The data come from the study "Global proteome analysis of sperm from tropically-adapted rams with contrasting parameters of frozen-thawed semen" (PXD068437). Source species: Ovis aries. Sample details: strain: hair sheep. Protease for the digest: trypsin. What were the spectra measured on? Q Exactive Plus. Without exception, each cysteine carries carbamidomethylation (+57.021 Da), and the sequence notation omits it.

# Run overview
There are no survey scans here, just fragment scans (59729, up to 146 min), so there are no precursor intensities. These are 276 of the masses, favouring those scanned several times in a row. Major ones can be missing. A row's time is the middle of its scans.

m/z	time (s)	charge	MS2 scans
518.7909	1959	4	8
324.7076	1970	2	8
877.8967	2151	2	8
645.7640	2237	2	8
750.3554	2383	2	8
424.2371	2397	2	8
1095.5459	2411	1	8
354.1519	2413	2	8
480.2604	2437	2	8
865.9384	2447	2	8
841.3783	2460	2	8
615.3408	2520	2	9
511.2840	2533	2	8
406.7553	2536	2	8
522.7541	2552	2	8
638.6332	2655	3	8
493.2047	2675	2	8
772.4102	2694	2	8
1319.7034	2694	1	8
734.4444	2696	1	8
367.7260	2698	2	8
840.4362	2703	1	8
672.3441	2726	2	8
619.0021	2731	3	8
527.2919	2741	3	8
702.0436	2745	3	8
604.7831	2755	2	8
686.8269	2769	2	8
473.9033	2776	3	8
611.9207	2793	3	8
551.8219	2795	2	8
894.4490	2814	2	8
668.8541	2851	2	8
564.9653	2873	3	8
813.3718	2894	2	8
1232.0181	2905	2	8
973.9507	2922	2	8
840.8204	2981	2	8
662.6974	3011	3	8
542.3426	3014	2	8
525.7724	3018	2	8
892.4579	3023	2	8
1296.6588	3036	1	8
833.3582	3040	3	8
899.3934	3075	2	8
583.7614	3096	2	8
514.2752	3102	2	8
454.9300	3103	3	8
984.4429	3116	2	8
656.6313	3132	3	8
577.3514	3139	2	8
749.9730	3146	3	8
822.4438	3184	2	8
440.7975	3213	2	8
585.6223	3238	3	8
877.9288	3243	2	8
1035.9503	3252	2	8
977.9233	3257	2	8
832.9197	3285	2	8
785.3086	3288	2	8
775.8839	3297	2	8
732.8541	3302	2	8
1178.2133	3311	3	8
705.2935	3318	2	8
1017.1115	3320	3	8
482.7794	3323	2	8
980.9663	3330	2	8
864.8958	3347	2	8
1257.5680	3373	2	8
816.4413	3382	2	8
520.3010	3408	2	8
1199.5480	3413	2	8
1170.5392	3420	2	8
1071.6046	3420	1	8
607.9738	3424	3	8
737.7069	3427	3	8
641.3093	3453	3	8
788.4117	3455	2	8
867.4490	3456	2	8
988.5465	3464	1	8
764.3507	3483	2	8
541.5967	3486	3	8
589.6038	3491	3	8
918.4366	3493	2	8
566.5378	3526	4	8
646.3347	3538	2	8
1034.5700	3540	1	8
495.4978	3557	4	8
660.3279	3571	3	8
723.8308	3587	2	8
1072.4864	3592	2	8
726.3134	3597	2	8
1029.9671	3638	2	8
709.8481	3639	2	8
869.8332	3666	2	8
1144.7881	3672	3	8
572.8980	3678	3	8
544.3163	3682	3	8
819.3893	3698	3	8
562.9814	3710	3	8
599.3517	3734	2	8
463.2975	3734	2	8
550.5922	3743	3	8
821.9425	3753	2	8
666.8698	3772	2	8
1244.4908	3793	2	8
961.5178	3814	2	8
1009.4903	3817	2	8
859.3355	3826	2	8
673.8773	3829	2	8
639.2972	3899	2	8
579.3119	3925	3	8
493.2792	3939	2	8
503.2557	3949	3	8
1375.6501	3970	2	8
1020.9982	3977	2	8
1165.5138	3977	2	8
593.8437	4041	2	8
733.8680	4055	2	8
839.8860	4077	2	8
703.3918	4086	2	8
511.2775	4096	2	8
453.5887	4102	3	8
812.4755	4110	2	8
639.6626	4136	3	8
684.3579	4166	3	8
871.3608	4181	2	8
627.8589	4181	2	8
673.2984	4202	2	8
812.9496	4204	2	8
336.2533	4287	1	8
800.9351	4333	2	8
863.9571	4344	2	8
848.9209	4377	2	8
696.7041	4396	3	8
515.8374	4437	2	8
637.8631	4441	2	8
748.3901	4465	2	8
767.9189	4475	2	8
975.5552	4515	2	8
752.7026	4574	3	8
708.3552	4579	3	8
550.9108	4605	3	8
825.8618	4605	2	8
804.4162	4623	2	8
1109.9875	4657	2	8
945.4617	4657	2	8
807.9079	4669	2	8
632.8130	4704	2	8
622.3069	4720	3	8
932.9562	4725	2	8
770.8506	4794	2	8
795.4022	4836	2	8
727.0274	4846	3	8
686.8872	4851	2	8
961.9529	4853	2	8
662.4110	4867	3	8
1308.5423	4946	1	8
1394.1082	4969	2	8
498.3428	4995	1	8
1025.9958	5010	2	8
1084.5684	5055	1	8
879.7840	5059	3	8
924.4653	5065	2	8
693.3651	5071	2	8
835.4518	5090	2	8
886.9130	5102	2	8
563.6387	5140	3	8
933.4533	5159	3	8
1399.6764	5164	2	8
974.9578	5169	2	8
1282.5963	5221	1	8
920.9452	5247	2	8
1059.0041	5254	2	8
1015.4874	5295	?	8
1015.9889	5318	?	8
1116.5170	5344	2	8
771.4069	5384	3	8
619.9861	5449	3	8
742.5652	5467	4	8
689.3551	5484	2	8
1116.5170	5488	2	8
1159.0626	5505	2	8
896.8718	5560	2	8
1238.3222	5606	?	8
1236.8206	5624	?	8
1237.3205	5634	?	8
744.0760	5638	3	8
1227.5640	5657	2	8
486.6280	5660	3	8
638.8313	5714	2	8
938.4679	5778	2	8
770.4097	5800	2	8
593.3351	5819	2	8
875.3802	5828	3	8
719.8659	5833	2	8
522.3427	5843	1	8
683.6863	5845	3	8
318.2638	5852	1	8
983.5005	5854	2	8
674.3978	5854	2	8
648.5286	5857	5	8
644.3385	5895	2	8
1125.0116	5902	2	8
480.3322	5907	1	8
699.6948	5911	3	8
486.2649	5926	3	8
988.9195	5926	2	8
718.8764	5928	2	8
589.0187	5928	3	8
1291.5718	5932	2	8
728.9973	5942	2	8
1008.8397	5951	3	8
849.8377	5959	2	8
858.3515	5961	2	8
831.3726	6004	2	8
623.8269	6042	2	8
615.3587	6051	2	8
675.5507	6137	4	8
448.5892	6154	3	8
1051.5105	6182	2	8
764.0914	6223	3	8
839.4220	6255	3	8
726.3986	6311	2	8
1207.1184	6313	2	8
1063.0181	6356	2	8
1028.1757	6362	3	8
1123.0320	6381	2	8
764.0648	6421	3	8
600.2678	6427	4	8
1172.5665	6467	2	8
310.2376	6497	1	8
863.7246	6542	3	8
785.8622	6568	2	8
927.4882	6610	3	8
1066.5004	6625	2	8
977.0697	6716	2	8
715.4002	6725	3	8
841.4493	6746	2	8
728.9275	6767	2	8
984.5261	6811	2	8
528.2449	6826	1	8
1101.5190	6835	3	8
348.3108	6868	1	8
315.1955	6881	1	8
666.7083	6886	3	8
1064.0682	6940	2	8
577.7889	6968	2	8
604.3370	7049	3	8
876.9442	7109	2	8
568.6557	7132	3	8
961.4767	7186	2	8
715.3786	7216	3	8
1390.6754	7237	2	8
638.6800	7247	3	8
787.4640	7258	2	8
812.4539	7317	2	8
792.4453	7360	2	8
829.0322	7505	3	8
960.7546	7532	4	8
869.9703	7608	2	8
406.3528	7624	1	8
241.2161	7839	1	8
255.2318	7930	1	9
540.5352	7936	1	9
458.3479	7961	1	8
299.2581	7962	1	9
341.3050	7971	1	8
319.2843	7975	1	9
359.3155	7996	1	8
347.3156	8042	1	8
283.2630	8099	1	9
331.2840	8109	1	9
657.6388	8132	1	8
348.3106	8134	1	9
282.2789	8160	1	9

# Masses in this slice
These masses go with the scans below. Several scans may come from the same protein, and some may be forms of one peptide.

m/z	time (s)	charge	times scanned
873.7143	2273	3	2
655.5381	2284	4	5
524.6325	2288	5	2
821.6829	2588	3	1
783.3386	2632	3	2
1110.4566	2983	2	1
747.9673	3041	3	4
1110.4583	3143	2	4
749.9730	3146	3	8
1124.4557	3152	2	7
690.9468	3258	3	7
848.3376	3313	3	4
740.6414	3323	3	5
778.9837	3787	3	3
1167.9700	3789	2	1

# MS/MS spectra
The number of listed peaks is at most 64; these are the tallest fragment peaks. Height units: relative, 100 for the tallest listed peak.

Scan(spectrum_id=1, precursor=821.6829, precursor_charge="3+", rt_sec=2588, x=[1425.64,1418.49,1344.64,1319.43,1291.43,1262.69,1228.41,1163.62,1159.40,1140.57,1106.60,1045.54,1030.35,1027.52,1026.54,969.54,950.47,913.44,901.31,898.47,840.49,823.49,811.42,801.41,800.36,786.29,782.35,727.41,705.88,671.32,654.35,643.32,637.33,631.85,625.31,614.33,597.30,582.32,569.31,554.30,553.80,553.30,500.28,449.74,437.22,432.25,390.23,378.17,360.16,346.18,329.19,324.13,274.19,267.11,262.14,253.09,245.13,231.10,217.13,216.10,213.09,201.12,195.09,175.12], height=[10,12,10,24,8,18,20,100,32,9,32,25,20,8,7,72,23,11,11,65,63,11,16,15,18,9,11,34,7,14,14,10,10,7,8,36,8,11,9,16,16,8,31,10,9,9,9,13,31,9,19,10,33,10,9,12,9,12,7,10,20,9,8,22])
Peak annotations: 898.47 -> y(7), 1159.40 -> b(10), 1045.54 -> y(8), 1319.43 -> b(11), 1030.35 -> b(9), 801.41 -> y(6), 654.35 -> y(5), 1418.49 -> b(12), 901.31 -> b(8), 449.74 -> y(7)++, 637.33 -> internal PFTYK, 786.29 -> b(7), 390.23 -> y(3), 262.14 -> y(2), 346.18 -> internal PFT, 1027.52 -> y(8)-H2O, 553.30 -> y(4), 1291.43 -> a(11)
Proposed peptide: SSEESHEDEECVFPFTYKDK, 99%
From: Binder of sperm 1 (rsvp14, B7VBV2)
Likely also present: ETFVGHELINPEVR (2+), giving 175.12 -> y(1), 231.10 -> b(2), 274.19 -> y(2), 378.17 -> b(3), 500.28 -> y(4), 614.33 -> y(5), 727.41 -> y(6), 840.49 -> y(7), 913.44 -> b(8), 969.54 -> y(8), 1106.60 -> y(9), 1140.57 -> b(10), 1163.62 -> y(10)

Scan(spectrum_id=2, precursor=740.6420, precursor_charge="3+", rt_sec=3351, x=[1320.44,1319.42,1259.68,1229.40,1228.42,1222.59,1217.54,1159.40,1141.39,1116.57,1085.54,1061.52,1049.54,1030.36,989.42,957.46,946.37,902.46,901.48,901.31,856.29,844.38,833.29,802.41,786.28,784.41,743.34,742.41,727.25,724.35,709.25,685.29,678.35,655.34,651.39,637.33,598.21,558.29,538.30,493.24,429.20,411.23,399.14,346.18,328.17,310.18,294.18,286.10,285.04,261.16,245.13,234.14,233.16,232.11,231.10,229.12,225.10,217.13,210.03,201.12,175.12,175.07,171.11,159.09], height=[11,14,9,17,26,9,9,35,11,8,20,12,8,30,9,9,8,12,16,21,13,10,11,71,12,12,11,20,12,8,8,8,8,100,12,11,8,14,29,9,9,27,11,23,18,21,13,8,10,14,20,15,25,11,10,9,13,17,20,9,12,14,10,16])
Against scan 1, this peptide measures about 243.12 Da lighter. Shared peaks include scan 1's b(7), b(8), b(9), b(10) and b(11). Moved by the same mass: that scan's y(4) to 310.18 (y(2) here), y(5) to 411.23 (y(3) here), y(6) to 558.29 (y(4) here), y(7) to 655.34 (y(5) here), y(8) to 802.41 (y(6) here).
Peak annotations: 655.34 -> y(5), 802.41 -> y(6), 1159.40 -> b(10), 1030.36 -> b(9), 411.23 -> y(3), 346.18 -> internal PFT, 310.18 -> y(2), 901.31 -> b(8), 245.13 -> internal FP, 217.13 -> internal FP-CO, 901.48 -> y(7), 558.29 -> y(4), 1319.42 -> b(11), 175.07 -> b(2), 225.10 -> internal SH, 1061.52 -> y(8), 784.41 -> y(6)-H2O, 786.28 -> b(7), 1141.39 -> b(10)-H2O, 637.33 -> y(5)-H2O, 493.24 -> internal FPFT, 286.10 -> b(3)-H2O
Proposed peptide: SSEESHEDEECVFPFTYK, 99%
From: Binder of sperm 1 (rsvp14, B7VBV2)

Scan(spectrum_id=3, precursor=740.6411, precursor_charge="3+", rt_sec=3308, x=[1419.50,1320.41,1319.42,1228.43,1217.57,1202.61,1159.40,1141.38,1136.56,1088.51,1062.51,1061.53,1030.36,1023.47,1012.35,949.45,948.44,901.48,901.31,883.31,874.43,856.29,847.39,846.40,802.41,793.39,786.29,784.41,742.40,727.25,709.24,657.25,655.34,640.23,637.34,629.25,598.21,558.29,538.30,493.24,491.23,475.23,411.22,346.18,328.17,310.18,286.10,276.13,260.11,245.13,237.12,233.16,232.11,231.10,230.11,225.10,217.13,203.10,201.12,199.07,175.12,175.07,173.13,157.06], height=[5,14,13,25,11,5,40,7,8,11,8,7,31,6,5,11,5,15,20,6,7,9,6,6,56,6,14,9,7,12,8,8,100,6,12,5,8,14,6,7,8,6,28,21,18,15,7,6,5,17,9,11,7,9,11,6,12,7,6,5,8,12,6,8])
The same precursor as scan 2. Recurring here: scan 2's b(10), b(11), y(2), y(3), y(4), y(5), y(6) and y(7).
Peak annotations: 655.34 -> y(5), 802.41 -> y(6), 1159.40 -> b(10), 1030.36 -> b(9), 411.22 -> y(3), 346.18 -> internal PFT, 901.31 -> b(8), 328.17 -> internal PFT-H2O, 245.13 -> internal FP, 901.48 -> y(7), 310.18 -> y(2), 786.29 -> b(7), 558.29 -> y(4), 1319.42 -> b(11), 217.13 -> internal FP-CO, 175.07 -> b(2), 637.34 -> y(5)-H2O, 784.41 -> y(6)-H2O, 157.06 -> b(2)-H2O, 657.25 -> b(6), 232.11 -> internal CV-CO, 286.10 -> b(3)-H2O, 493.24 -> internal FPFT, 1141.38 -> b(10)-H2O, 225.10 -> internal SH, 883.31 -> b(8)-H2O, 1012.35 -> b(9)-H2O, 629.25 -> a(6), 260.11 -> internal CV
Proposed peptide: SSEESHEDEECVFPFTYK, 99%
From: Binder of sperm 1 (rsvp14, B7VBV2)

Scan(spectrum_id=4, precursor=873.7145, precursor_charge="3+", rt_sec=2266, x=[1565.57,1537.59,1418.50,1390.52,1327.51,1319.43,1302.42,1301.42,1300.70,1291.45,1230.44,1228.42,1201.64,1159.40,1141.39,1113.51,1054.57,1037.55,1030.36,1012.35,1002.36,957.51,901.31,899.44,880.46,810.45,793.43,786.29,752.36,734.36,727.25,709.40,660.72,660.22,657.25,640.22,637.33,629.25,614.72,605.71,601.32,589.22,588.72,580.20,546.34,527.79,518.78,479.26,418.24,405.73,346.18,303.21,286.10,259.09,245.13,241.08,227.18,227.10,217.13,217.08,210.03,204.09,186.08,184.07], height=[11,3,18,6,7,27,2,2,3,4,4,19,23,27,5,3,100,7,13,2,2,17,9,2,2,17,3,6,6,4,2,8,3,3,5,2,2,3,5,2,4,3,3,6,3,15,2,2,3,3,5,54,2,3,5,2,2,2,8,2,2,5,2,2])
Relative to scan 1, this peptide measures about 156.09 Da heavier. The peaks in common include that scan's b(7), b(8), b(9), b(10), b(11) and b(12). Moved by the same mass: that scan's y(2) to 418.24 (y(3) here), y(3) to 546.34 (y(4) here), y(4) to 709.40 (y(5) here), y(5) to 810.45 (y(6) here), y(6) to 957.51 (y(7) here).
Peak annotations: 1054.57 -> y(8), 303.21 -> y(2), 1319.43 -> b(11), 1159.40 -> b(10), 1201.64 -> y(9), 1418.50 -> b(12), 957.51 -> y(7), 810.45 -> y(6), 527.79 -> y(8)++, 1030.36 -> b(9), 1565.57 -> b(13), 901.31 -> b(8), 709.40 -> y(5), 217.13 -> internal FP-CO, 786.29 -> b(7), 752.36 -> internal PFTYKD, 580.20 -> b(10)++, 657.25 -> b(6), 346.18 -> internal PFT, 245.13 -> internal FP, 1141.39 -> b(10)-H2O, 601.32 -> y(9)++, 546.34 -> y(4), 418.24 -> y(3), 1300.70 -> y(10), 660.72 -> b(11)++ M+1, 660.22 -> b(11)++, 405.73 -> y(6)++, 259.09 -> internal EE, 637.33 -> internal PFTYK, 1002.36 -> a(9), 518.78 -> y(8)-H2O++, 1302.42 -> b(11)-H2O M+1, 479.26 -> y(7)++, 286.10 -> b(3)-H2O, 1012.35 -> b(9)-H2O, 241.08 -> internal EE-H2O, 1301.42 -> b(11)-H2O, 217.08 -> internal SE
Proposed peptide: SSEESHEDEECVFPFTYKDKR, 99%
From: Binder of sperm 1 (rsvp14, B7VBV2)

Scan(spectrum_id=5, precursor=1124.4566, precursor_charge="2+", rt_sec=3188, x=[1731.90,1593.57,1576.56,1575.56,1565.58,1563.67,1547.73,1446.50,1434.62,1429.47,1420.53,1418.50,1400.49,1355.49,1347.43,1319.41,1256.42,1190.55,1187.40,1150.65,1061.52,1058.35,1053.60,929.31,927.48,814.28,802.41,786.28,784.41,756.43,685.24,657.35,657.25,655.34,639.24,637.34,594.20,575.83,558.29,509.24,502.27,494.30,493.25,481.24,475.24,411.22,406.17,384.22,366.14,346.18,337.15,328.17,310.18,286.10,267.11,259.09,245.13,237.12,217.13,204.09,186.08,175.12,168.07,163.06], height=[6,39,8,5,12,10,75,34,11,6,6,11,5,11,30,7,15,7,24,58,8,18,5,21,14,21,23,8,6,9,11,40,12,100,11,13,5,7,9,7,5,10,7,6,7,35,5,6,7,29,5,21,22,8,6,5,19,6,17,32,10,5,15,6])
Relative to scan 2, the neutral mass is about 27.99 Da heavier. Recurring here: scan 2's y(2), y(3), y(4), y(5), y(6) and y(8). Shifted by that mass: that scan's b(7) to 814.28, b(8) to 929.31, b(9) to 1058.35, b(10) to 1187.40, b(11) to 1347.43.
Peak annotations: 655.34 -> y(5), 1593.57 -> b(13), 411.22 -> y(3), 1446.50 -> b(12), 1347.43 -> b(11), 346.18 -> internal PFT, 1187.40 -> b(10), 802.41 -> y(6), 310.18 -> y(2), 328.17 -> internal PFT-H2O, 929.31 -> b(8), 814.28 -> b(7), 245.13 -> internal FP, 1058.35 -> b(9), 217.13 -> internal FP-CO, 637.34 -> y(5)-H2O, 657.25 -> a(6), 1418.50 -> a(12), 685.24 -> b(6), 1434.62 -> y(11), 1563.67 -> y(12), 558.29 -> y(4), 1061.52 -> y(8), 1576.56 -> b(13)-H2O M+1, 286.10 -> b(3)-H2O, 493.25 -> internal FPFT, 509.24 -> internal PFTY, 1190.55 -> y(9), 784.41 -> y(6)-H2O, 267.11 -> internal HE, 259.09 -> internal EE, 1575.56 -> b(13)-H2O, 594.20 -> b(10)++
Proposed peptide: SSEES[+27.9949]HEDEECVFPFTYK, 75%
From: Binder of sperm 1 (rsvp14, B7VBV2), if the peptide is right

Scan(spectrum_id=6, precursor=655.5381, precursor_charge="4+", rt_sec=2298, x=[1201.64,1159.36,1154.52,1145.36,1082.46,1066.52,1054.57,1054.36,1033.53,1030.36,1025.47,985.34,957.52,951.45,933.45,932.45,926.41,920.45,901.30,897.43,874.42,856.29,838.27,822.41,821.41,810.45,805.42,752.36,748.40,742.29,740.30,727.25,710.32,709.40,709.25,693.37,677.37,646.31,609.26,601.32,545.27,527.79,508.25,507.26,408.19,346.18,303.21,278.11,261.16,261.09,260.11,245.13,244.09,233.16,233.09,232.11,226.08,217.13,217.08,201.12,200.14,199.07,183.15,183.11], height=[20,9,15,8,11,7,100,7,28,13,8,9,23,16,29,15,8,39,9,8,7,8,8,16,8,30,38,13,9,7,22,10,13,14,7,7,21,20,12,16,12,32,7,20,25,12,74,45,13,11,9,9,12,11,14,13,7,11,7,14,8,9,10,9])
Same neutral mass as scan 4, in a different charge state. The peaks in common include that scan's y(2), y(5), y(6), y(7), y(8), y(8)++, y(9) and y(9)++.
Peak annotations: 1054.57 -> y(8), 303.21 -> y(2), 527.79 -> y(8)++, 810.45 -> y(6), 957.52 -> y(7), 1201.64 -> y(9), 601.32 -> y(9)++, 709.40 -> y(5), 752.36 -> internal PFTYKD, 1030.36 -> b(9), 346.18 -> internal PFT
Proposed peptide: SSEESHEDEECVFPFTYKDKR, 90%
From: Binder of sperm 1 (rsvp14, B7VBV2)

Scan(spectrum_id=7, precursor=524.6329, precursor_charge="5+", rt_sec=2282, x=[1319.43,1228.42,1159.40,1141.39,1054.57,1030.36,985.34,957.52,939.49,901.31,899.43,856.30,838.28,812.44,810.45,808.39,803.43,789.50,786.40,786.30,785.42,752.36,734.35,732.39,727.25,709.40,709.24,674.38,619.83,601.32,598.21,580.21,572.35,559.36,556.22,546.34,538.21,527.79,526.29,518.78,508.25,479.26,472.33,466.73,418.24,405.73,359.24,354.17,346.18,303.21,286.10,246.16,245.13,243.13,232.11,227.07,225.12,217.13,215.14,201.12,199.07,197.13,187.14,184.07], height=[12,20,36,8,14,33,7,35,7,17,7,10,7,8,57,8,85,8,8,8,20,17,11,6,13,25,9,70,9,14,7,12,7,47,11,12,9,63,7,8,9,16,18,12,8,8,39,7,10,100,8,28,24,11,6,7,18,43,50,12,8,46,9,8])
The same neutral mass as scan 6, at another charge and at about the same time. The peaks in common include that scan's b(9), y(2), y(5), y(6), y(7), y(8), y(8)++ and y(9)++.
Peak annotations: 303.21 -> y(2), 527.79 -> y(8)++, 810.45 -> y(6), 1159.40 -> b(10), 957.52 -> y(7), 1030.36 -> b(9), 709.40 -> y(5), 752.36 -> internal PFTYKD, 901.31 -> b(8), 479.26 -> y(7)++, 1054.57 -> y(8), 601.32 -> y(9)++, 546.34 -> y(4), 580.21 -> b(10)++, 1319.43 -> b(11), 346.18 -> internal PFT, 786.30 -> b(7), 405.73 -> y(6)++, 418.24 -> y(3), 518.78 -> y(8)-H2O++, 1141.39 -> b(10)-H2O, 286.10 -> b(3)-H2O
Proposed peptide: SSEESHEDEECVFPFTYKDKR, 99%
From: Binder of sperm 1 (rsvp14, B7VBV2)

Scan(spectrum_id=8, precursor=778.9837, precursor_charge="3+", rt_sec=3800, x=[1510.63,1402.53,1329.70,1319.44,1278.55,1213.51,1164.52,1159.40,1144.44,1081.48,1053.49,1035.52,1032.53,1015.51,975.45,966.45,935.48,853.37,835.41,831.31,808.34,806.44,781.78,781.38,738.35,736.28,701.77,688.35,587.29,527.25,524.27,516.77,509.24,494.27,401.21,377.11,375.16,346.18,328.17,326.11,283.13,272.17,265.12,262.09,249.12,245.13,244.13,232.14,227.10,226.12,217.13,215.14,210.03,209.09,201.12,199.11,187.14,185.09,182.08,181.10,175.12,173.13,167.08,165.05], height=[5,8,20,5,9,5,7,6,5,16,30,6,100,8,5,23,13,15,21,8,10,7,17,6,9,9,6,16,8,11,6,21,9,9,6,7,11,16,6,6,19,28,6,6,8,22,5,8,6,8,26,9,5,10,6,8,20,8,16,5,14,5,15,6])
Peak annotations: 283.13 -> y(2), 781.78 -> b(13)++, 182.08 -> y(1), 527.25 -> y(4), 509.24 -> y(4)-H2O, 226.12 -> b(2)-H2O, 1402.53 -> b(12), 831.31 -> b(14)++, 701.77 -> b(12)++, 265.12 -> y(2)-H2O, 227.10 -> b(2)-NH3, 1144.44 -> b(10), 244.13 -> b(2)
Proposed peptide: DKSSEESHEDEECVFPFTY, 90%
From: Binder of sperm 1 (rsvp14, B7VBV2)

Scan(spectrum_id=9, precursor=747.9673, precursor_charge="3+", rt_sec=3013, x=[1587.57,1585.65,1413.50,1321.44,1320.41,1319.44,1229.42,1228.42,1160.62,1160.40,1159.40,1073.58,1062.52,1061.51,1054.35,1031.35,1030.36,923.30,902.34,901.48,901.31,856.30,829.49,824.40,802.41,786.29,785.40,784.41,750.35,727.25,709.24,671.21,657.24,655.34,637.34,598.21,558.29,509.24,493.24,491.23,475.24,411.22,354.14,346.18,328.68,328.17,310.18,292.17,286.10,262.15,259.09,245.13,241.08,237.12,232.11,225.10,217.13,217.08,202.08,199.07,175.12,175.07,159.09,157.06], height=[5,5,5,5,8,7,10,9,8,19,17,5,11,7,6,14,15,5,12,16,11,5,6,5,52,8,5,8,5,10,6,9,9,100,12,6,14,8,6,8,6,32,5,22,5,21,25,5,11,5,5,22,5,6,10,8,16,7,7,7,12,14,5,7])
Relative to scan 2, the neutral mass is about 21.98 Da heavier. Shared peaks include scan 2's b(9), y(2), y(3), y(4), y(5), y(6), y(7) and y(8).
Peak annotations: 655.34 -> y(5), 802.41 -> y(6), 411.22 -> y(3), 310.18 -> y(2), 245.13 -> internal FP, 346.18 -> internal PFT, 328.17 -> internal PFT-H2O, 901.48 -> y(7), 217.13 -> internal FP-CO, 1030.36 -> b(9), 175.07 -> b(2), 558.29 -> y(4), 637.34 -> y(5)-H2O, 286.10 -> b(3)-H2O, 901.31 -> b(8), 671.21 -> b(11)++, 225.10 -> internal SH, 784.41 -> y(6)-H2O, 786.29 -> b(7), 509.24 -> internal PFTY, 157.06 -> b(2)-H2O, 217.08 -> internal SE, 1061.51 -> y(8), 199.07 -> internal SE-H2O, 493.24 -> internal FPFT, 292.17 -> y(2)-H2O, 354.14 -> internal ESH, 259.09 -> internal EE, 1585.65 -> y(12), 241.08 -> internal EE-H2O
Proposed peptide: SSEESHEDEECVFPFTYK with a sodium ion in place of a proton (+21.982 Da) (unlocalised), 90%
From: Binder of sperm 1 (rsvp14, B7VBV2)

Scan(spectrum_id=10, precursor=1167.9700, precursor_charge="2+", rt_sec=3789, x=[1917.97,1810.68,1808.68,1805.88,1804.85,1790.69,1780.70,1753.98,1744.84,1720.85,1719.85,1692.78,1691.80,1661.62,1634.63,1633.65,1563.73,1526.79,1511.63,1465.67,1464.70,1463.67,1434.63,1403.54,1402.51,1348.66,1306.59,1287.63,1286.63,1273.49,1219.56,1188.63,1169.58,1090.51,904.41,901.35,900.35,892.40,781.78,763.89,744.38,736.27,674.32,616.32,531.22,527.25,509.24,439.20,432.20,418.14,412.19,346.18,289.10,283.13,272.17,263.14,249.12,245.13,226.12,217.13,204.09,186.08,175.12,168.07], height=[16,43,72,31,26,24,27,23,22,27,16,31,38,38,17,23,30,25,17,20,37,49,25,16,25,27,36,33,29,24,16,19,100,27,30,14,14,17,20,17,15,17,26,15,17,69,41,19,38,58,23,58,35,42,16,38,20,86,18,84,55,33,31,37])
Same neutral mass as scan 8, in a different charge state and at about the same time. Shared peaks include scan 8's b(12), b(13)++, y(2) and y(4).
Peak annotations: 1808.68 -> b(15), 527.25 -> y(4), 346.18 -> internal PFT, 283.13 -> y(2), 509.24 -> y(4)-H2O, 1661.62 -> b(14), 674.32 -> y(5), 1402.51 -> b(12), 1790.69 -> b(15)-H2O, 1273.49 -> b(11), 412.19 -> y(3)-H2O, 781.78 -> b(13)++, 226.12 -> b(2)-H2O
Proposed peptide: DKSSEESHEDEECVFPFTY, 90%
From: Binder of sperm 1 (rsvp14, B7VBV2)

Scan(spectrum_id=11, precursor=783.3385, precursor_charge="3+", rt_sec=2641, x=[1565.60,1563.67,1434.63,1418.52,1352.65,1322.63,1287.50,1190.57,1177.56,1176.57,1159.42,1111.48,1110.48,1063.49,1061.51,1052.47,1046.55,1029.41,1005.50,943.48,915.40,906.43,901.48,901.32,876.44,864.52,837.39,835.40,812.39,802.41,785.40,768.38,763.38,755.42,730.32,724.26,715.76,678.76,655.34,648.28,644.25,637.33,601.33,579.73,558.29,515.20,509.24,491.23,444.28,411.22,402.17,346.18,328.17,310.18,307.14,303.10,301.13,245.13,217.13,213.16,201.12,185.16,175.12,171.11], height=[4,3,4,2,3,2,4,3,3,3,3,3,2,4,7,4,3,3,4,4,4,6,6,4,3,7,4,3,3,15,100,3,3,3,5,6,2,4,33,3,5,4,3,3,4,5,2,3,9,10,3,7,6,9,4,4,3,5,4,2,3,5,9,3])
Compared with scan 2, this peptide measures about 128.09 Da heavier. Recurring here: scan 2's y(2), y(3), y(4), y(5), y(6), y(7) and y(8). Moved by the same mass: scan 2's b(8) to 1029.41 (b(9) here), b(10) to 1287.50 (b(11) here).
Peak annotations: 655.34 -> y(5), 802.41 -> y(6), 411.22 -> y(3), 310.18 -> y(2), 1061.51 -> y(8), 346.18 -> internal PFT, 328.17 -> internal PFT-H2O, 724.26 -> b(12)++, 901.48 -> y(7), 245.13 -> internal FP, 515.20 -> b(9)++, 644.25 -> b(11)++, 217.13 -> internal FP-CO, 1287.50 -> b(11), 637.33 -> y(5)-H2O, 558.29 -> y(4), 1434.63 -> y(11), 579.73 -> b(10)++, 1190.57 -> y(9), 1029.41 -> b(9), 648.28 -> b(6), 1563.67 -> y(12), 509.24 -> internal PFTY, 715.76 -> b(12)-NH3++
Proposed peptide: KSSEESHEDEECVFPFTYK, 99%
From: Binder of sperm 1 (rsvp14, B7VBV2)

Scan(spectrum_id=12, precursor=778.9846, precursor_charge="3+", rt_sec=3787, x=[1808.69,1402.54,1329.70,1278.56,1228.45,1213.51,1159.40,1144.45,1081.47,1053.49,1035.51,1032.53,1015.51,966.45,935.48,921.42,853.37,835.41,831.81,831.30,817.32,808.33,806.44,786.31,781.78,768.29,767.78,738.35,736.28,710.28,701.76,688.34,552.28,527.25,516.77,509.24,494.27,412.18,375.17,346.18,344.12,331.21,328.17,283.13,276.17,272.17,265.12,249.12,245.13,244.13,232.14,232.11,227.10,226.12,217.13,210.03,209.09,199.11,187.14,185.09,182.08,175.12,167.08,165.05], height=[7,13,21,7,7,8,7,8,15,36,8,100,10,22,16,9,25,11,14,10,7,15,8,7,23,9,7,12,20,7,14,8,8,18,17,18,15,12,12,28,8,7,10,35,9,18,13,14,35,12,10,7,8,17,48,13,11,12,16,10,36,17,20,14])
Same precursor as scan 8 and at about the same time. Shared peaks include that scan's b(2), b(10), b(12), b(12)++, b(13)++, y(1), y(2) and y(4).
Peak annotations: 182.08 -> y(1), 283.13 -> y(2), 346.18 -> internal PFT, 781.78 -> b(13)++, 527.25 -> y(4), 509.24 -> y(4)-H2O, 226.12 -> b(2)-H2O, 701.76 -> b(12)++, 265.12 -> y(2)-H2O, 1402.54 -> b(12), 412.18 -> y(3)-H2O, 244.13 -> b(2), 328.17 -> internal PFT-H2O, 1144.45 -> b(10), 227.10 -> b(2)-NH3, 1808.69 -> b(15)
Proposed peptide: DKSSEESHEDEECVFPFTY, 90%
From: Binder of sperm 1 (rsvp14, B7VBV2)

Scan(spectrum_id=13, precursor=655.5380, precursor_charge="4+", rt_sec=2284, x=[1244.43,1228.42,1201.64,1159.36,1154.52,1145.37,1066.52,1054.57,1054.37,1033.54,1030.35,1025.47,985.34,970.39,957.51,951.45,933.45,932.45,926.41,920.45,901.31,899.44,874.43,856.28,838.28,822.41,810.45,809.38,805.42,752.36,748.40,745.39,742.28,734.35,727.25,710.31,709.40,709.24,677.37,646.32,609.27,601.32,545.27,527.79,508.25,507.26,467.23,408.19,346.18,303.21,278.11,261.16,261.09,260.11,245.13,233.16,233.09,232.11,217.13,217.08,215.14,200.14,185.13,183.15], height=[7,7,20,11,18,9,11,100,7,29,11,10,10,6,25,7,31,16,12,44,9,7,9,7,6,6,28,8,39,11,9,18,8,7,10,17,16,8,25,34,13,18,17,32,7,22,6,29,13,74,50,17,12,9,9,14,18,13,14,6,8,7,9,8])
The same precursor as scan 6 and at about the same time. The peaks in common include that scan's y(2), y(5), y(6), y(7), y(8), y(8)++, y(9) and y(9)++.
Peak annotations: 1054.57 -> y(8), 303.21 -> y(2), 527.79 -> y(8)++, 810.45 -> y(6), 957.51 -> y(7), 1201.64 -> y(9), 601.32 -> y(9)++, 709.40 -> y(5), 346.18 -> internal PFT, 752.36 -> internal PFTYKD, 1030.35 -> b(9), 901.31 -> b(8)
Proposed peptide: SSEESHEDEECVFPFTYKDKR, 90%
From: Binder of sperm 1 (rsvp14, B7VBV2)

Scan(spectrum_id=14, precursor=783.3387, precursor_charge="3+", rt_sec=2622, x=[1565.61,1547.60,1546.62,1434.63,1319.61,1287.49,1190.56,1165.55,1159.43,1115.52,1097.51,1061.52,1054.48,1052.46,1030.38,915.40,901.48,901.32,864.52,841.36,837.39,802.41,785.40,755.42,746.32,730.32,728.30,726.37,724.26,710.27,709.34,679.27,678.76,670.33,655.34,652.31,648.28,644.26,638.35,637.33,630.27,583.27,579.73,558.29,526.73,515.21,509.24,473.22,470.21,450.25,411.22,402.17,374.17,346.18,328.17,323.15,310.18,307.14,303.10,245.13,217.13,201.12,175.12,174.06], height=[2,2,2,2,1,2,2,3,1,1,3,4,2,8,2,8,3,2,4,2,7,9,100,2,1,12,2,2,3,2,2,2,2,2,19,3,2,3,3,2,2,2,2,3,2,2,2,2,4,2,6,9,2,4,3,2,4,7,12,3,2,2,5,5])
The same precursor as scan 11 and at about the same time. The peaks in common include that scan's y(3), y(4), y(5), y(6), y(7), y(8), y(9) and y(11).
Peak annotations: 785.40 -> y(6)-NH3, 655.34 -> y(5), 802.41 -> y(6), 411.22 -> y(3), 310.18 -> y(2), 346.18 -> internal PFT, 1061.52 -> y(8), 724.26 -> b(12)++, 245.13 -> internal FP, 558.29 -> y(4), 901.48 -> y(7), 328.17 -> internal PFT-H2O, 644.26 -> b(11)++, 217.13 -> internal FP-CO, 1434.63 -> y(11), 579.73 -> b(10)++, 637.33 -> y(5)-H2O, 1190.56 -> y(9), 1287.49 -> b(11), 648.28 -> b(6), 630.27 -> b(6)-H2O, 515.21 -> b(9)++, 509.24 -> internal PFTY, 1319.61 -> y(10)
Proposed peptide: KSSEESHEDEECVFPFTYK, 99%
From: Binder of sperm 1 (rsvp14, B7VBV2)

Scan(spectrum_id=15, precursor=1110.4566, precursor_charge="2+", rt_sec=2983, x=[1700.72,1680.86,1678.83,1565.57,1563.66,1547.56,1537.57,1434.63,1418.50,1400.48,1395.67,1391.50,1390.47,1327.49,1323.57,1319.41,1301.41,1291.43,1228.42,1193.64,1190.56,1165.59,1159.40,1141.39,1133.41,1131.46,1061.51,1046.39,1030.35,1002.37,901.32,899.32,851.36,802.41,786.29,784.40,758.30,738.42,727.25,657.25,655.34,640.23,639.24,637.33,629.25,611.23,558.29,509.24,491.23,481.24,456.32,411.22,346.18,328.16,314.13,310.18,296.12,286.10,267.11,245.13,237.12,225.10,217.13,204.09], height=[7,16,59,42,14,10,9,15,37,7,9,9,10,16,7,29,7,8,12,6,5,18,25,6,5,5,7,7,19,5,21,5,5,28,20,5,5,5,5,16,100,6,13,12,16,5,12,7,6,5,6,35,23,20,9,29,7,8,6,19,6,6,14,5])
Same neutral mass as scan 3, at another charge, but 5 min earlier. The peaks in common include that scan's b(8), b(9), b(10), y(2), y(3), y(4), y(5) and y(6).
Peak annotations: 655.34 -> y(5), 1565.57 -> b(13), 1418.50 -> b(12), 411.22 -> y(3), 310.18 -> y(2), 802.41 -> y(6), 1159.40 -> b(10), 346.18 -> internal PFT, 901.32 -> b(8), 786.29 -> b(7), 328.16 -> internal PFT-H2O, 1030.35 -> b(9), 245.13 -> internal FP, 629.25 -> a(6), 657.25 -> b(6), 1434.63 -> y(11), 1563.66 -> y(12), 217.13 -> internal FP-CO, 639.24 -> b(6)-H2O, 558.29 -> y(4), 637.33 -> y(5)-H2O, 1547.56 -> b(13)-H2O, 1537.57 -> a(13), 286.10 -> b(3)-H2O, 509.24 -> internal PFTY, 1700.72 -> y(13), 1061.51 -> y(8), 1400.48 -> b(12)-H2O, 225.10 -> internal SH, 1141.39 -> b(10)-H2O, 267.11 -> internal HE, 1002.37 -> a(9), 758.30 -> a(7), 1190.56 -> y(9), 784.40 -> y(6)-H2O
Proposed peptide: SSEESHEDEECVFPFTYK, 99%
From: Binder of sperm 1 (rsvp14, B7VBV2)

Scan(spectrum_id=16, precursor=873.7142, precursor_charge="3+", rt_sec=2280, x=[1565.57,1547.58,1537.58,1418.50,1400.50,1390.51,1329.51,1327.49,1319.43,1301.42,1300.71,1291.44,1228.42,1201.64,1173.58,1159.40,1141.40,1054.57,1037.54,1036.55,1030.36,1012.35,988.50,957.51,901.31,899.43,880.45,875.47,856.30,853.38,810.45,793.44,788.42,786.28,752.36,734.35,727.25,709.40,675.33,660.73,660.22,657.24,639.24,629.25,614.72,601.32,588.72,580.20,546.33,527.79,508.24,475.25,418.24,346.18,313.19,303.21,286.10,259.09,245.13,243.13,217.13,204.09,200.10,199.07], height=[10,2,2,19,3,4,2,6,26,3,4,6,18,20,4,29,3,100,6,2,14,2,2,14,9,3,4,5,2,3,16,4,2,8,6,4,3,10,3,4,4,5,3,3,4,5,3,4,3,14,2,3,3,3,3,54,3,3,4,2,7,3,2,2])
The same precursor as scan 4 and at about the same time. Recurring here: scan 4's y(5), y(6), y(7), y(8), y(8)++, y(9), y(9)++ and y(10).
Peak annotations: 1054.57 -> y(8), 303.21 -> y(2), 1159.40 -> b(10), 1319.43 -> b(11), 1201.64 -> y(9), 1418.50 -> b(12), 810.45 -> y(6), 527.79 -> y(8)++, 957.51 -> y(7), 1030.36 -> b(9), 709.40 -> y(5), 1565.57 -> b(13), 901.31 -> b(8), 786.28 -> b(7), 217.13 -> internal FP-CO, 752.36 -> internal PFTYKD, 1291.44 -> a(11), 1037.54 -> y(8)-NH3, 657.24 -> b(6), 601.32 -> y(9)++, 245.13 -> internal FP, 1390.51 -> a(12), 580.20 -> b(10)++, 1300.71 -> y(10), 660.73 -> b(11)++ M+1, 660.22 -> b(11)++, 546.33 -> y(4), 286.10 -> b(3)-H2O, 418.24 -> y(3), 1141.40 -> b(10)-H2O, 639.24 -> b(6)-H2O, 1301.42 -> b(11)-H2O, 346.18 -> internal PFT, 259.09 -> internal EE, 629.25 -> a(6), 1400.50 -> b(12)-H2O, 1537.58 -> a(13), 508.24 -> internal TYKD, 1036.55 -> y(8)-H2O, 1012.35 -> b(9)-H2O
Proposed peptide: SSEESHEDEECVFPFTYKDKR, 99%
From: Binder of sperm 1 (rsvp14, B7VBV2)

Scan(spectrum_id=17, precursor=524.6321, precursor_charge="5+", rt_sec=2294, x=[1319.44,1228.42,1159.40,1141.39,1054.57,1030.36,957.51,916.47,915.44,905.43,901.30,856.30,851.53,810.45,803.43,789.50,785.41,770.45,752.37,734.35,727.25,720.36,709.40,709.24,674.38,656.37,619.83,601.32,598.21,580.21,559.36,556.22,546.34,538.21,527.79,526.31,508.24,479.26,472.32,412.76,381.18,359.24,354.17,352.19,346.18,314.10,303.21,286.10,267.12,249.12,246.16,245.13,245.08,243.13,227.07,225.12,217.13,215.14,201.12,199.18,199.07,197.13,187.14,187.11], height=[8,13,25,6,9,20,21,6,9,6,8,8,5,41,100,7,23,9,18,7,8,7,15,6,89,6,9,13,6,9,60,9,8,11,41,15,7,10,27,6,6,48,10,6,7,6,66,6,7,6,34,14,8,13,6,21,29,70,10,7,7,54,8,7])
The same neutral mass as scan 6, in a different charge state and at about the same time. Shared peaks include scan 6's b(9), y(2), y(5), y(6), y(7), y(8), y(8)++ and y(9)++.
Peak annotations: 303.21 -> y(2), 527.79 -> y(8)++, 810.45 -> y(6), 1159.40 -> b(10), 957.51 -> y(7), 1030.36 -> b(9), 709.40 -> y(5), 601.32 -> y(9)++, 479.26 -> y(7)++, 1054.57 -> y(8), 580.21 -> b(10)++, 546.34 -> y(4), 1319.44 -> b(11), 346.18 -> internal PFT, 508.24 -> internal TYKD, 286.10 -> b(3)-H2O, 352.19 -> y(8)+++, 1141.39 -> b(10)-H2O
Proposed peptide: SSEESHEDEECVFPFTYKDKR, 99%
From: Binder of sperm 1 (rsvp14, B7VBV2)

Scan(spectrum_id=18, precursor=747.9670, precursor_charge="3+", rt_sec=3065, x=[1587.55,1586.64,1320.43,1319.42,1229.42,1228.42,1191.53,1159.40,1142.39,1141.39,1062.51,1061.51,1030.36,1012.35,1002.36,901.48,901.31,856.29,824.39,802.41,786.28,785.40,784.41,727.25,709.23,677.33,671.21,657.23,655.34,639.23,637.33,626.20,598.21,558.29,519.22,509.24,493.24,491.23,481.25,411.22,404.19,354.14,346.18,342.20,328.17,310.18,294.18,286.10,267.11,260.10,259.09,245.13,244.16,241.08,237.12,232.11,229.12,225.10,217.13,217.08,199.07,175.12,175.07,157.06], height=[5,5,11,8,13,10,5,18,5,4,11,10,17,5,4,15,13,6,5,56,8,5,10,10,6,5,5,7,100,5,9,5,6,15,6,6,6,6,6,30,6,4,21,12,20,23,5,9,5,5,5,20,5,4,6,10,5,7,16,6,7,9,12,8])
The same precursor as scan 9. A modification may sit on another residue here, which would move the fragments between the two sites. The peaks in common include that scan's b(11)++, y(2), y(3), y(4), y(5), y(6), y(7) and y(8).
Peak annotations: 655.34 -> y(5), 802.41 -> y(6), 411.22 -> y(3), 310.18 -> y(2), 346.18 -> internal PFT, 245.13 -> internal FP, 328.17 -> internal PFT-H2O, 217.13 -> internal FP-CO, 558.29 -> y(4), 901.48 -> y(7), 901.31 -> b(8), 175.07 -> b(2), 1062.51 -> y(8) M+1, 1061.51 -> y(8), 232.11 -> internal CV-CO, 784.41 -> y(6)-H2O, 637.33 -> y(5)-H2O, 286.10 -> b(3)-H2O, 157.06 -> b(2)-H2O, 786.28 -> b(7), 225.10 -> internal SH, 199.07 -> internal SE-H2O, 509.24 -> internal PFTY, 217.08 -> internal SE, 493.24 -> internal FPFT, 259.09 -> internal EE, 260.10 -> internal CV, 671.21 -> b(11)++, 1587.55 -> b(13), 639.23 -> b(6)-H2O, 354.14 -> internal ESH, 241.08 -> internal EE-H2O
Proposed peptide: SSEESHEDEECVFPFTYK and a sodium ion in place of a proton (+21.982 Da), position not fixed by the fragments, 90%
From: Binder of sperm 1 (rsvp14, B7VBV2)

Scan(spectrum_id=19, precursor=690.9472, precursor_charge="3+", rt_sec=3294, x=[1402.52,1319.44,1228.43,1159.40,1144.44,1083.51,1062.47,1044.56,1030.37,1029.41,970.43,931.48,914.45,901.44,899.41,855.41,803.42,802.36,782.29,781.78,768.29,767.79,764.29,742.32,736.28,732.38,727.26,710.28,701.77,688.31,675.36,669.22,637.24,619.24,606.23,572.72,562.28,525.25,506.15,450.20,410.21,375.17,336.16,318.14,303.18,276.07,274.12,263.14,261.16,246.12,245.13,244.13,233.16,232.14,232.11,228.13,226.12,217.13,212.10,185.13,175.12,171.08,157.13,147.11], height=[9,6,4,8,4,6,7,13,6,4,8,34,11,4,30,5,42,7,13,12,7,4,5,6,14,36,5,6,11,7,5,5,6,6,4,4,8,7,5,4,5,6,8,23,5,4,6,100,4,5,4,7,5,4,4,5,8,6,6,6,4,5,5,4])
Compared with scan 10, the neutral mass is about 264.11 Da lighter. Shared peaks include scan 10's b(12) and b(13)++. Shifted by that mass: that scan's y(4) to 263.14 (y(2) here), y(5) to 410.21 (y(3) here).
Peak annotations: 263.14 -> y(2), 781.78 -> b(13)++, 701.77 -> b(12)++, 1402.52 -> b(12), 226.12 -> b(2)-H2O, 244.13 -> b(2), 274.12 -> b(5)++, 637.24 -> b(11)++, 410.21 -> y(3), 572.72 -> b(10)++, 1029.41 -> b(9), 1144.44 -> b(10), 245.13 -> y(2)-H2O
Proposed peptide: DKSSEESHEDEECVFPF, 99%
From: Binder of sperm 1 (rsvp14, B7VBV2)

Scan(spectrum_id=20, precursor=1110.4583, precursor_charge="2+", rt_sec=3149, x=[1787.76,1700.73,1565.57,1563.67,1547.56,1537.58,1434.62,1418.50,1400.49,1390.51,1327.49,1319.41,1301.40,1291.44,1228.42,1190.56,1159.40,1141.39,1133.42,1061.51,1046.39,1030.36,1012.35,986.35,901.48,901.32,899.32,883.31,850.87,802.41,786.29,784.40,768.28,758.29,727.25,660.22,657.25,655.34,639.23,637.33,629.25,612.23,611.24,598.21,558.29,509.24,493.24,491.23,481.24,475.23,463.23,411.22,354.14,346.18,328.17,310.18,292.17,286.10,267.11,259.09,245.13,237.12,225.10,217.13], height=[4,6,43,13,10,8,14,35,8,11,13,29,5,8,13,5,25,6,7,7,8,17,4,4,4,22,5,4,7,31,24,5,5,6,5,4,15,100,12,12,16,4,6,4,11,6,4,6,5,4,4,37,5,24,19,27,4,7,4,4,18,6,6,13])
The same neutral mass as scan 3, in a different charge state, but 3 min earlier. The peaks in common include that scan's b(9), b(10), y(2), y(3), y(4), y(5), y(6) and y(7).
Peak annotations: 655.34 -> y(5), 1565.57 -> b(13), 411.22 -> y(3), 1418.50 -> b(12), 802.41 -> y(6), 310.18 -> y(2), 1159.40 -> b(10), 786.29 -> b(7), 346.18 -> internal PFT, 901.32 -> b(8), 328.17 -> internal PFT-H2O, 245.13 -> internal FP, 1030.36 -> b(9), 629.25 -> a(6), 657.25 -> b(6), 1434.62 -> y(11), 1563.67 -> y(12), 217.13 -> internal FP-CO, 639.23 -> b(6)-H2O, 637.33 -> y(5)-H2O, 558.29 -> y(4), 1390.51 -> a(12), 1547.56 -> b(13)-H2O, 1537.58 -> a(13), 1400.49 -> b(12)-H2O, 1061.51 -> y(8), 286.10 -> b(3)-H2O, 850.87 -> y(13)++, 1141.39 -> b(10)-H2O, 225.10 -> internal SH, 758.29 -> a(7), 509.24 -> internal PFTY, 1700.73 -> y(13), 1190.56 -> y(9), 768.28 -> b(7)-H2O, 354.14 -> internal ESH, 784.40 -> y(6)-H2O, 883.31 -> b(8)-H2O, 292.17 -> y(2)-H2O, 493.24 -> internal FPFT, 1012.35 -> b(9)-H2O, 901.48 -> y(7), 267.11 -> internal HE, 1787.76 -> y(14), 259.09 -> internal EE, 660.22 -> b(11)++
Proposed peptide: SSEESHEDEECVFPFTYK, 99%
From: Binder of sperm 1 (rsvp14, B7VBV2)

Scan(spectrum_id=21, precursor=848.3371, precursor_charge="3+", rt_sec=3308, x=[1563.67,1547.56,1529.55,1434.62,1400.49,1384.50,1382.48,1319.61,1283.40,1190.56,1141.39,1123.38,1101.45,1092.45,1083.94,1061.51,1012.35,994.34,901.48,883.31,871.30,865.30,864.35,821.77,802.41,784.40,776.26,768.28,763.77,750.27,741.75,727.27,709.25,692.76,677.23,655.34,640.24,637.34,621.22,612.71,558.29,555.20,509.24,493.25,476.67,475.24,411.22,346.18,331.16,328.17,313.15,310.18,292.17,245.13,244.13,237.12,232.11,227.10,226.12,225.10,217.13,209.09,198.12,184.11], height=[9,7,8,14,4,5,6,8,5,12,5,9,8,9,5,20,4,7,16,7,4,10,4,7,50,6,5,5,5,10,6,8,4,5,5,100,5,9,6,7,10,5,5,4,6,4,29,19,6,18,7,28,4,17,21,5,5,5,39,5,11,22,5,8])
Compared with scan 14, this peptide measures about 195.00 Da heavier. The peaks in common include scan 14's y(4), y(5), y(6), y(7), y(8), y(9), y(10) and y(11). Moved by the same mass, divided by the ion's charge: that scan's b(9)++ to 612.71 (b(10)++ here), b(10)++ to 677.23 (b(11)++ here), b(11)++ to 741.75 (b(12)++ here), b(12)++ to 821.77 (b(13)++ here).
Peak annotations: 655.34 -> y(5), 802.41 -> y(6), 226.12 -> b(2)-H2O, 411.22 -> y(3), 310.18 -> y(2), 244.13 -> b(2), 1061.51 -> y(8), 346.18 -> internal PFT, 328.17 -> internal PFT-H2O, 245.13 -> internal FP, 901.48 -> y(7), 1434.62 -> y(11), 1190.56 -> y(9), 217.13 -> internal FP-CO, 558.29 -> y(4), 637.34 -> y(5)-H2O, 1563.67 -> y(12), 1319.61 -> y(10), 1101.45 -> y(18)-H3PO4++, 821.77 -> b(13)++, 313.15 -> b(3)-H2O, 612.71 -> b(10)++, 784.40 -> y(6)-H2O, 741.75 -> b(12)++, 331.16 -> b(3), 509.24 -> internal PFTY, 677.23 -> b(11)++, 227.10 -> b(2)-NH3, 692.76 -> b(12)-H3PO4++, 555.20 -> b(9)++, 871.30 -> b(14)++, 493.25 -> internal FPFT, 292.17 -> y(2)-H2O
Proposed peptide: DKSSEES[+79.9663]HEDEECVFPFTYK, 65% or DKSS[+79.9663]EESHEDEECVFPFTYK, 25% or DKS[+79.9663]SEESHEDEECVFPFTYK, 5%
From: Binder of sperm 1 (rsvp14, B7VBV2)

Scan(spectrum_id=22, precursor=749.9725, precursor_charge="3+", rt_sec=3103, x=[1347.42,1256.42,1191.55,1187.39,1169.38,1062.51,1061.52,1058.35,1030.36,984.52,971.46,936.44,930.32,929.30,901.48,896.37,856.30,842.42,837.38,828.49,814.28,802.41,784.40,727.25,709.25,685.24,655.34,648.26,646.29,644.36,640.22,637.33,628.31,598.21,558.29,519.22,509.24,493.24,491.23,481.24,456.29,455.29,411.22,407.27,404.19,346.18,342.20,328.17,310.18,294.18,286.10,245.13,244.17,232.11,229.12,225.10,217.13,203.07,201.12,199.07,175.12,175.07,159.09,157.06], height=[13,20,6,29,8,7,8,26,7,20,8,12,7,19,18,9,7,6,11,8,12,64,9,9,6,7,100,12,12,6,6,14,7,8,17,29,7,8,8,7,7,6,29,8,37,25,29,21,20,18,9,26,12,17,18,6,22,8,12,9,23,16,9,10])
Against scan 2, this peptide measures about 27.99 Da heavier. Shared peaks include scan 2's b(2), y(2), y(3), y(4), y(5), y(6) and y(7). Moved by the same mass: that scan's b(7) to 814.28, b(9) to 1058.35, b(10) to 1187.39, b(11) to 1347.42.
Peak annotations: 655.34 -> y(5), 802.41 -> y(6), 411.22 -> y(3), 1187.39 -> b(10), 1058.35 -> b(9), 245.13 -> internal FP, 346.18 -> internal PFT, 217.13 -> internal FP-CO, 328.17 -> internal PFT-H2O, 310.18 -> y(2), 901.48 -> y(7), 558.29 -> y(4), 175.07 -> b(2), 637.33 -> y(5)-H2O, 1347.42 -> b(11), 814.28 -> b(7), 157.06 -> b(2)-H2O, 784.40 -> y(6)-H2O, 286.10 -> b(3)-H2O, 1169.38 -> b(10)-H2O, 493.24 -> internal FPFT, 1030.36 -> a(9), 509.24 -> internal PFTY, 685.24 -> b(6)
Proposed peptide: SSEES[+27.9949]HEDEECVFPFTYK, 85%
From: Binder of sperm 1 (rsvp14, B7VBV2)

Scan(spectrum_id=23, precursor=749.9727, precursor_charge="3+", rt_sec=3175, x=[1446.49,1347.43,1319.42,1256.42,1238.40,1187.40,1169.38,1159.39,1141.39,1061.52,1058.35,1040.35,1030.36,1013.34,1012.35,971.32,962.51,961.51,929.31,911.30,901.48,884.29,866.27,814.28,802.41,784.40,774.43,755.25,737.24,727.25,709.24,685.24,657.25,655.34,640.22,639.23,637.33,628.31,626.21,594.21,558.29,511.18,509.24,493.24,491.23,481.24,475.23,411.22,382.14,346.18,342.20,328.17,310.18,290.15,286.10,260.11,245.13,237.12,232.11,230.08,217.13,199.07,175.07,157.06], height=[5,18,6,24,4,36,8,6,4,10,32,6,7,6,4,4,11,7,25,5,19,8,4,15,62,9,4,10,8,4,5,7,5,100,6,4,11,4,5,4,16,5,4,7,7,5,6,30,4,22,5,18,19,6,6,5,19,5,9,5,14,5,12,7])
The same precursor as scan 22. Recurring here: scan 22's b(10), b(11), y(2), y(3), y(4), y(5), y(6) and y(7).
Peak annotations: 655.34 -> y(5), 802.41 -> y(6), 1187.40 -> b(10), 1058.35 -> b(9), 411.22 -> y(3), 929.31 -> b(8), 346.18 -> internal PFT, 901.48 -> y(7), 245.13 -> internal FP, 310.18 -> y(2), 1347.43 -> b(11), 558.29 -> y(4), 814.28 -> b(7), 217.13 -> internal FP-CO, 175.07 -> b(2), 637.33 -> y(5)-H2O, 1061.52 -> y(8), 232.11 -> internal CV-CO, 784.40 -> y(6)-H2O, 1169.38 -> b(10)-H2O, 685.24 -> b(6), 1030.36 -> a(9), 493.24 -> internal FPFT, 157.06 -> b(2)-H2O, 286.10 -> b(3)-H2O, 1040.35 -> b(9)-H2O, 911.30 -> b(8)-H2O, 511.18 -> internal EES[+27.9949]H, 1446.49 -> b(12), 260.11 -> internal CV, 657.25 -> a(6), 509.24 -> internal PFTY, 382.14 -> internal ES[+27.9949]H, 594.21 -> b(10)++
Proposed peptide: SSEES[+27.9949]HEDEECVFPFTYK, 80%
From: Binder of sperm 1 (rsvp14, B7VBV2), if the peptide is right

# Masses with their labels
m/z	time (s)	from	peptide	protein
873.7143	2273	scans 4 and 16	SSEESHEDEECVFPFTYKDKR	rsvp14
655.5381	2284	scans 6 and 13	SSEESHEDEECVFPFTYKDKR	rsvp14
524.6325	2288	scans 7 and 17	SSEESHEDEECVFPFTYKDKR	rsvp14
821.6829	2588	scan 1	SSEESHEDEECVFPFTYKDK	rsvp14
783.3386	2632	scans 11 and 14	KSSEESHEDEECVFPFTYK	rsvp14
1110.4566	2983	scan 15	SSEESHEDEECVFPFTYK	rsvp14
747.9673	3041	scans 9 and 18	SSEESHEDEECVFPFTYK, carrying a sodium ion in place of a proton (+21.982 Da) at an undetermined site	rsvp14
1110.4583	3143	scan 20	SSEESHEDEECVFPFTYK	rsvp14
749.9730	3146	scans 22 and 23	SSEES[+27.9949]HEDEECVFPFTYK	rsvp14
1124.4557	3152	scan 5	SSEES[+27.9949]HEDEECVFPFTYK (uncertain)	rsvp14, if the peptide is right
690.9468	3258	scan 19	DKSSEESHEDEECVFPF	rsvp14
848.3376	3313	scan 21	DKSSEES[+79.9663]HEDEECVFPFTYK (site uncertain)	rsvp14
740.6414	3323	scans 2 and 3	SSEESHEDEECVFPFTYK	rsvp14
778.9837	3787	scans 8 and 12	DKSSEESHEDEECVFPFTY	rsvp14
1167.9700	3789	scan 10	DKSSEESHEDEECVFPFTY	rsvp14

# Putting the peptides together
- Scans 1, 2, 3, 4, 6, 7, 8, 9, 10, 11, 12, 13, 14, 15, 16, 17, 18, 19, 20, 21 and 22: 7 peptides of Binder of sperm 1 (rsvp14, B7VBV2). These scans cover residues 32-54 of its 129 residues. Scans 5 and 23 may belong here too.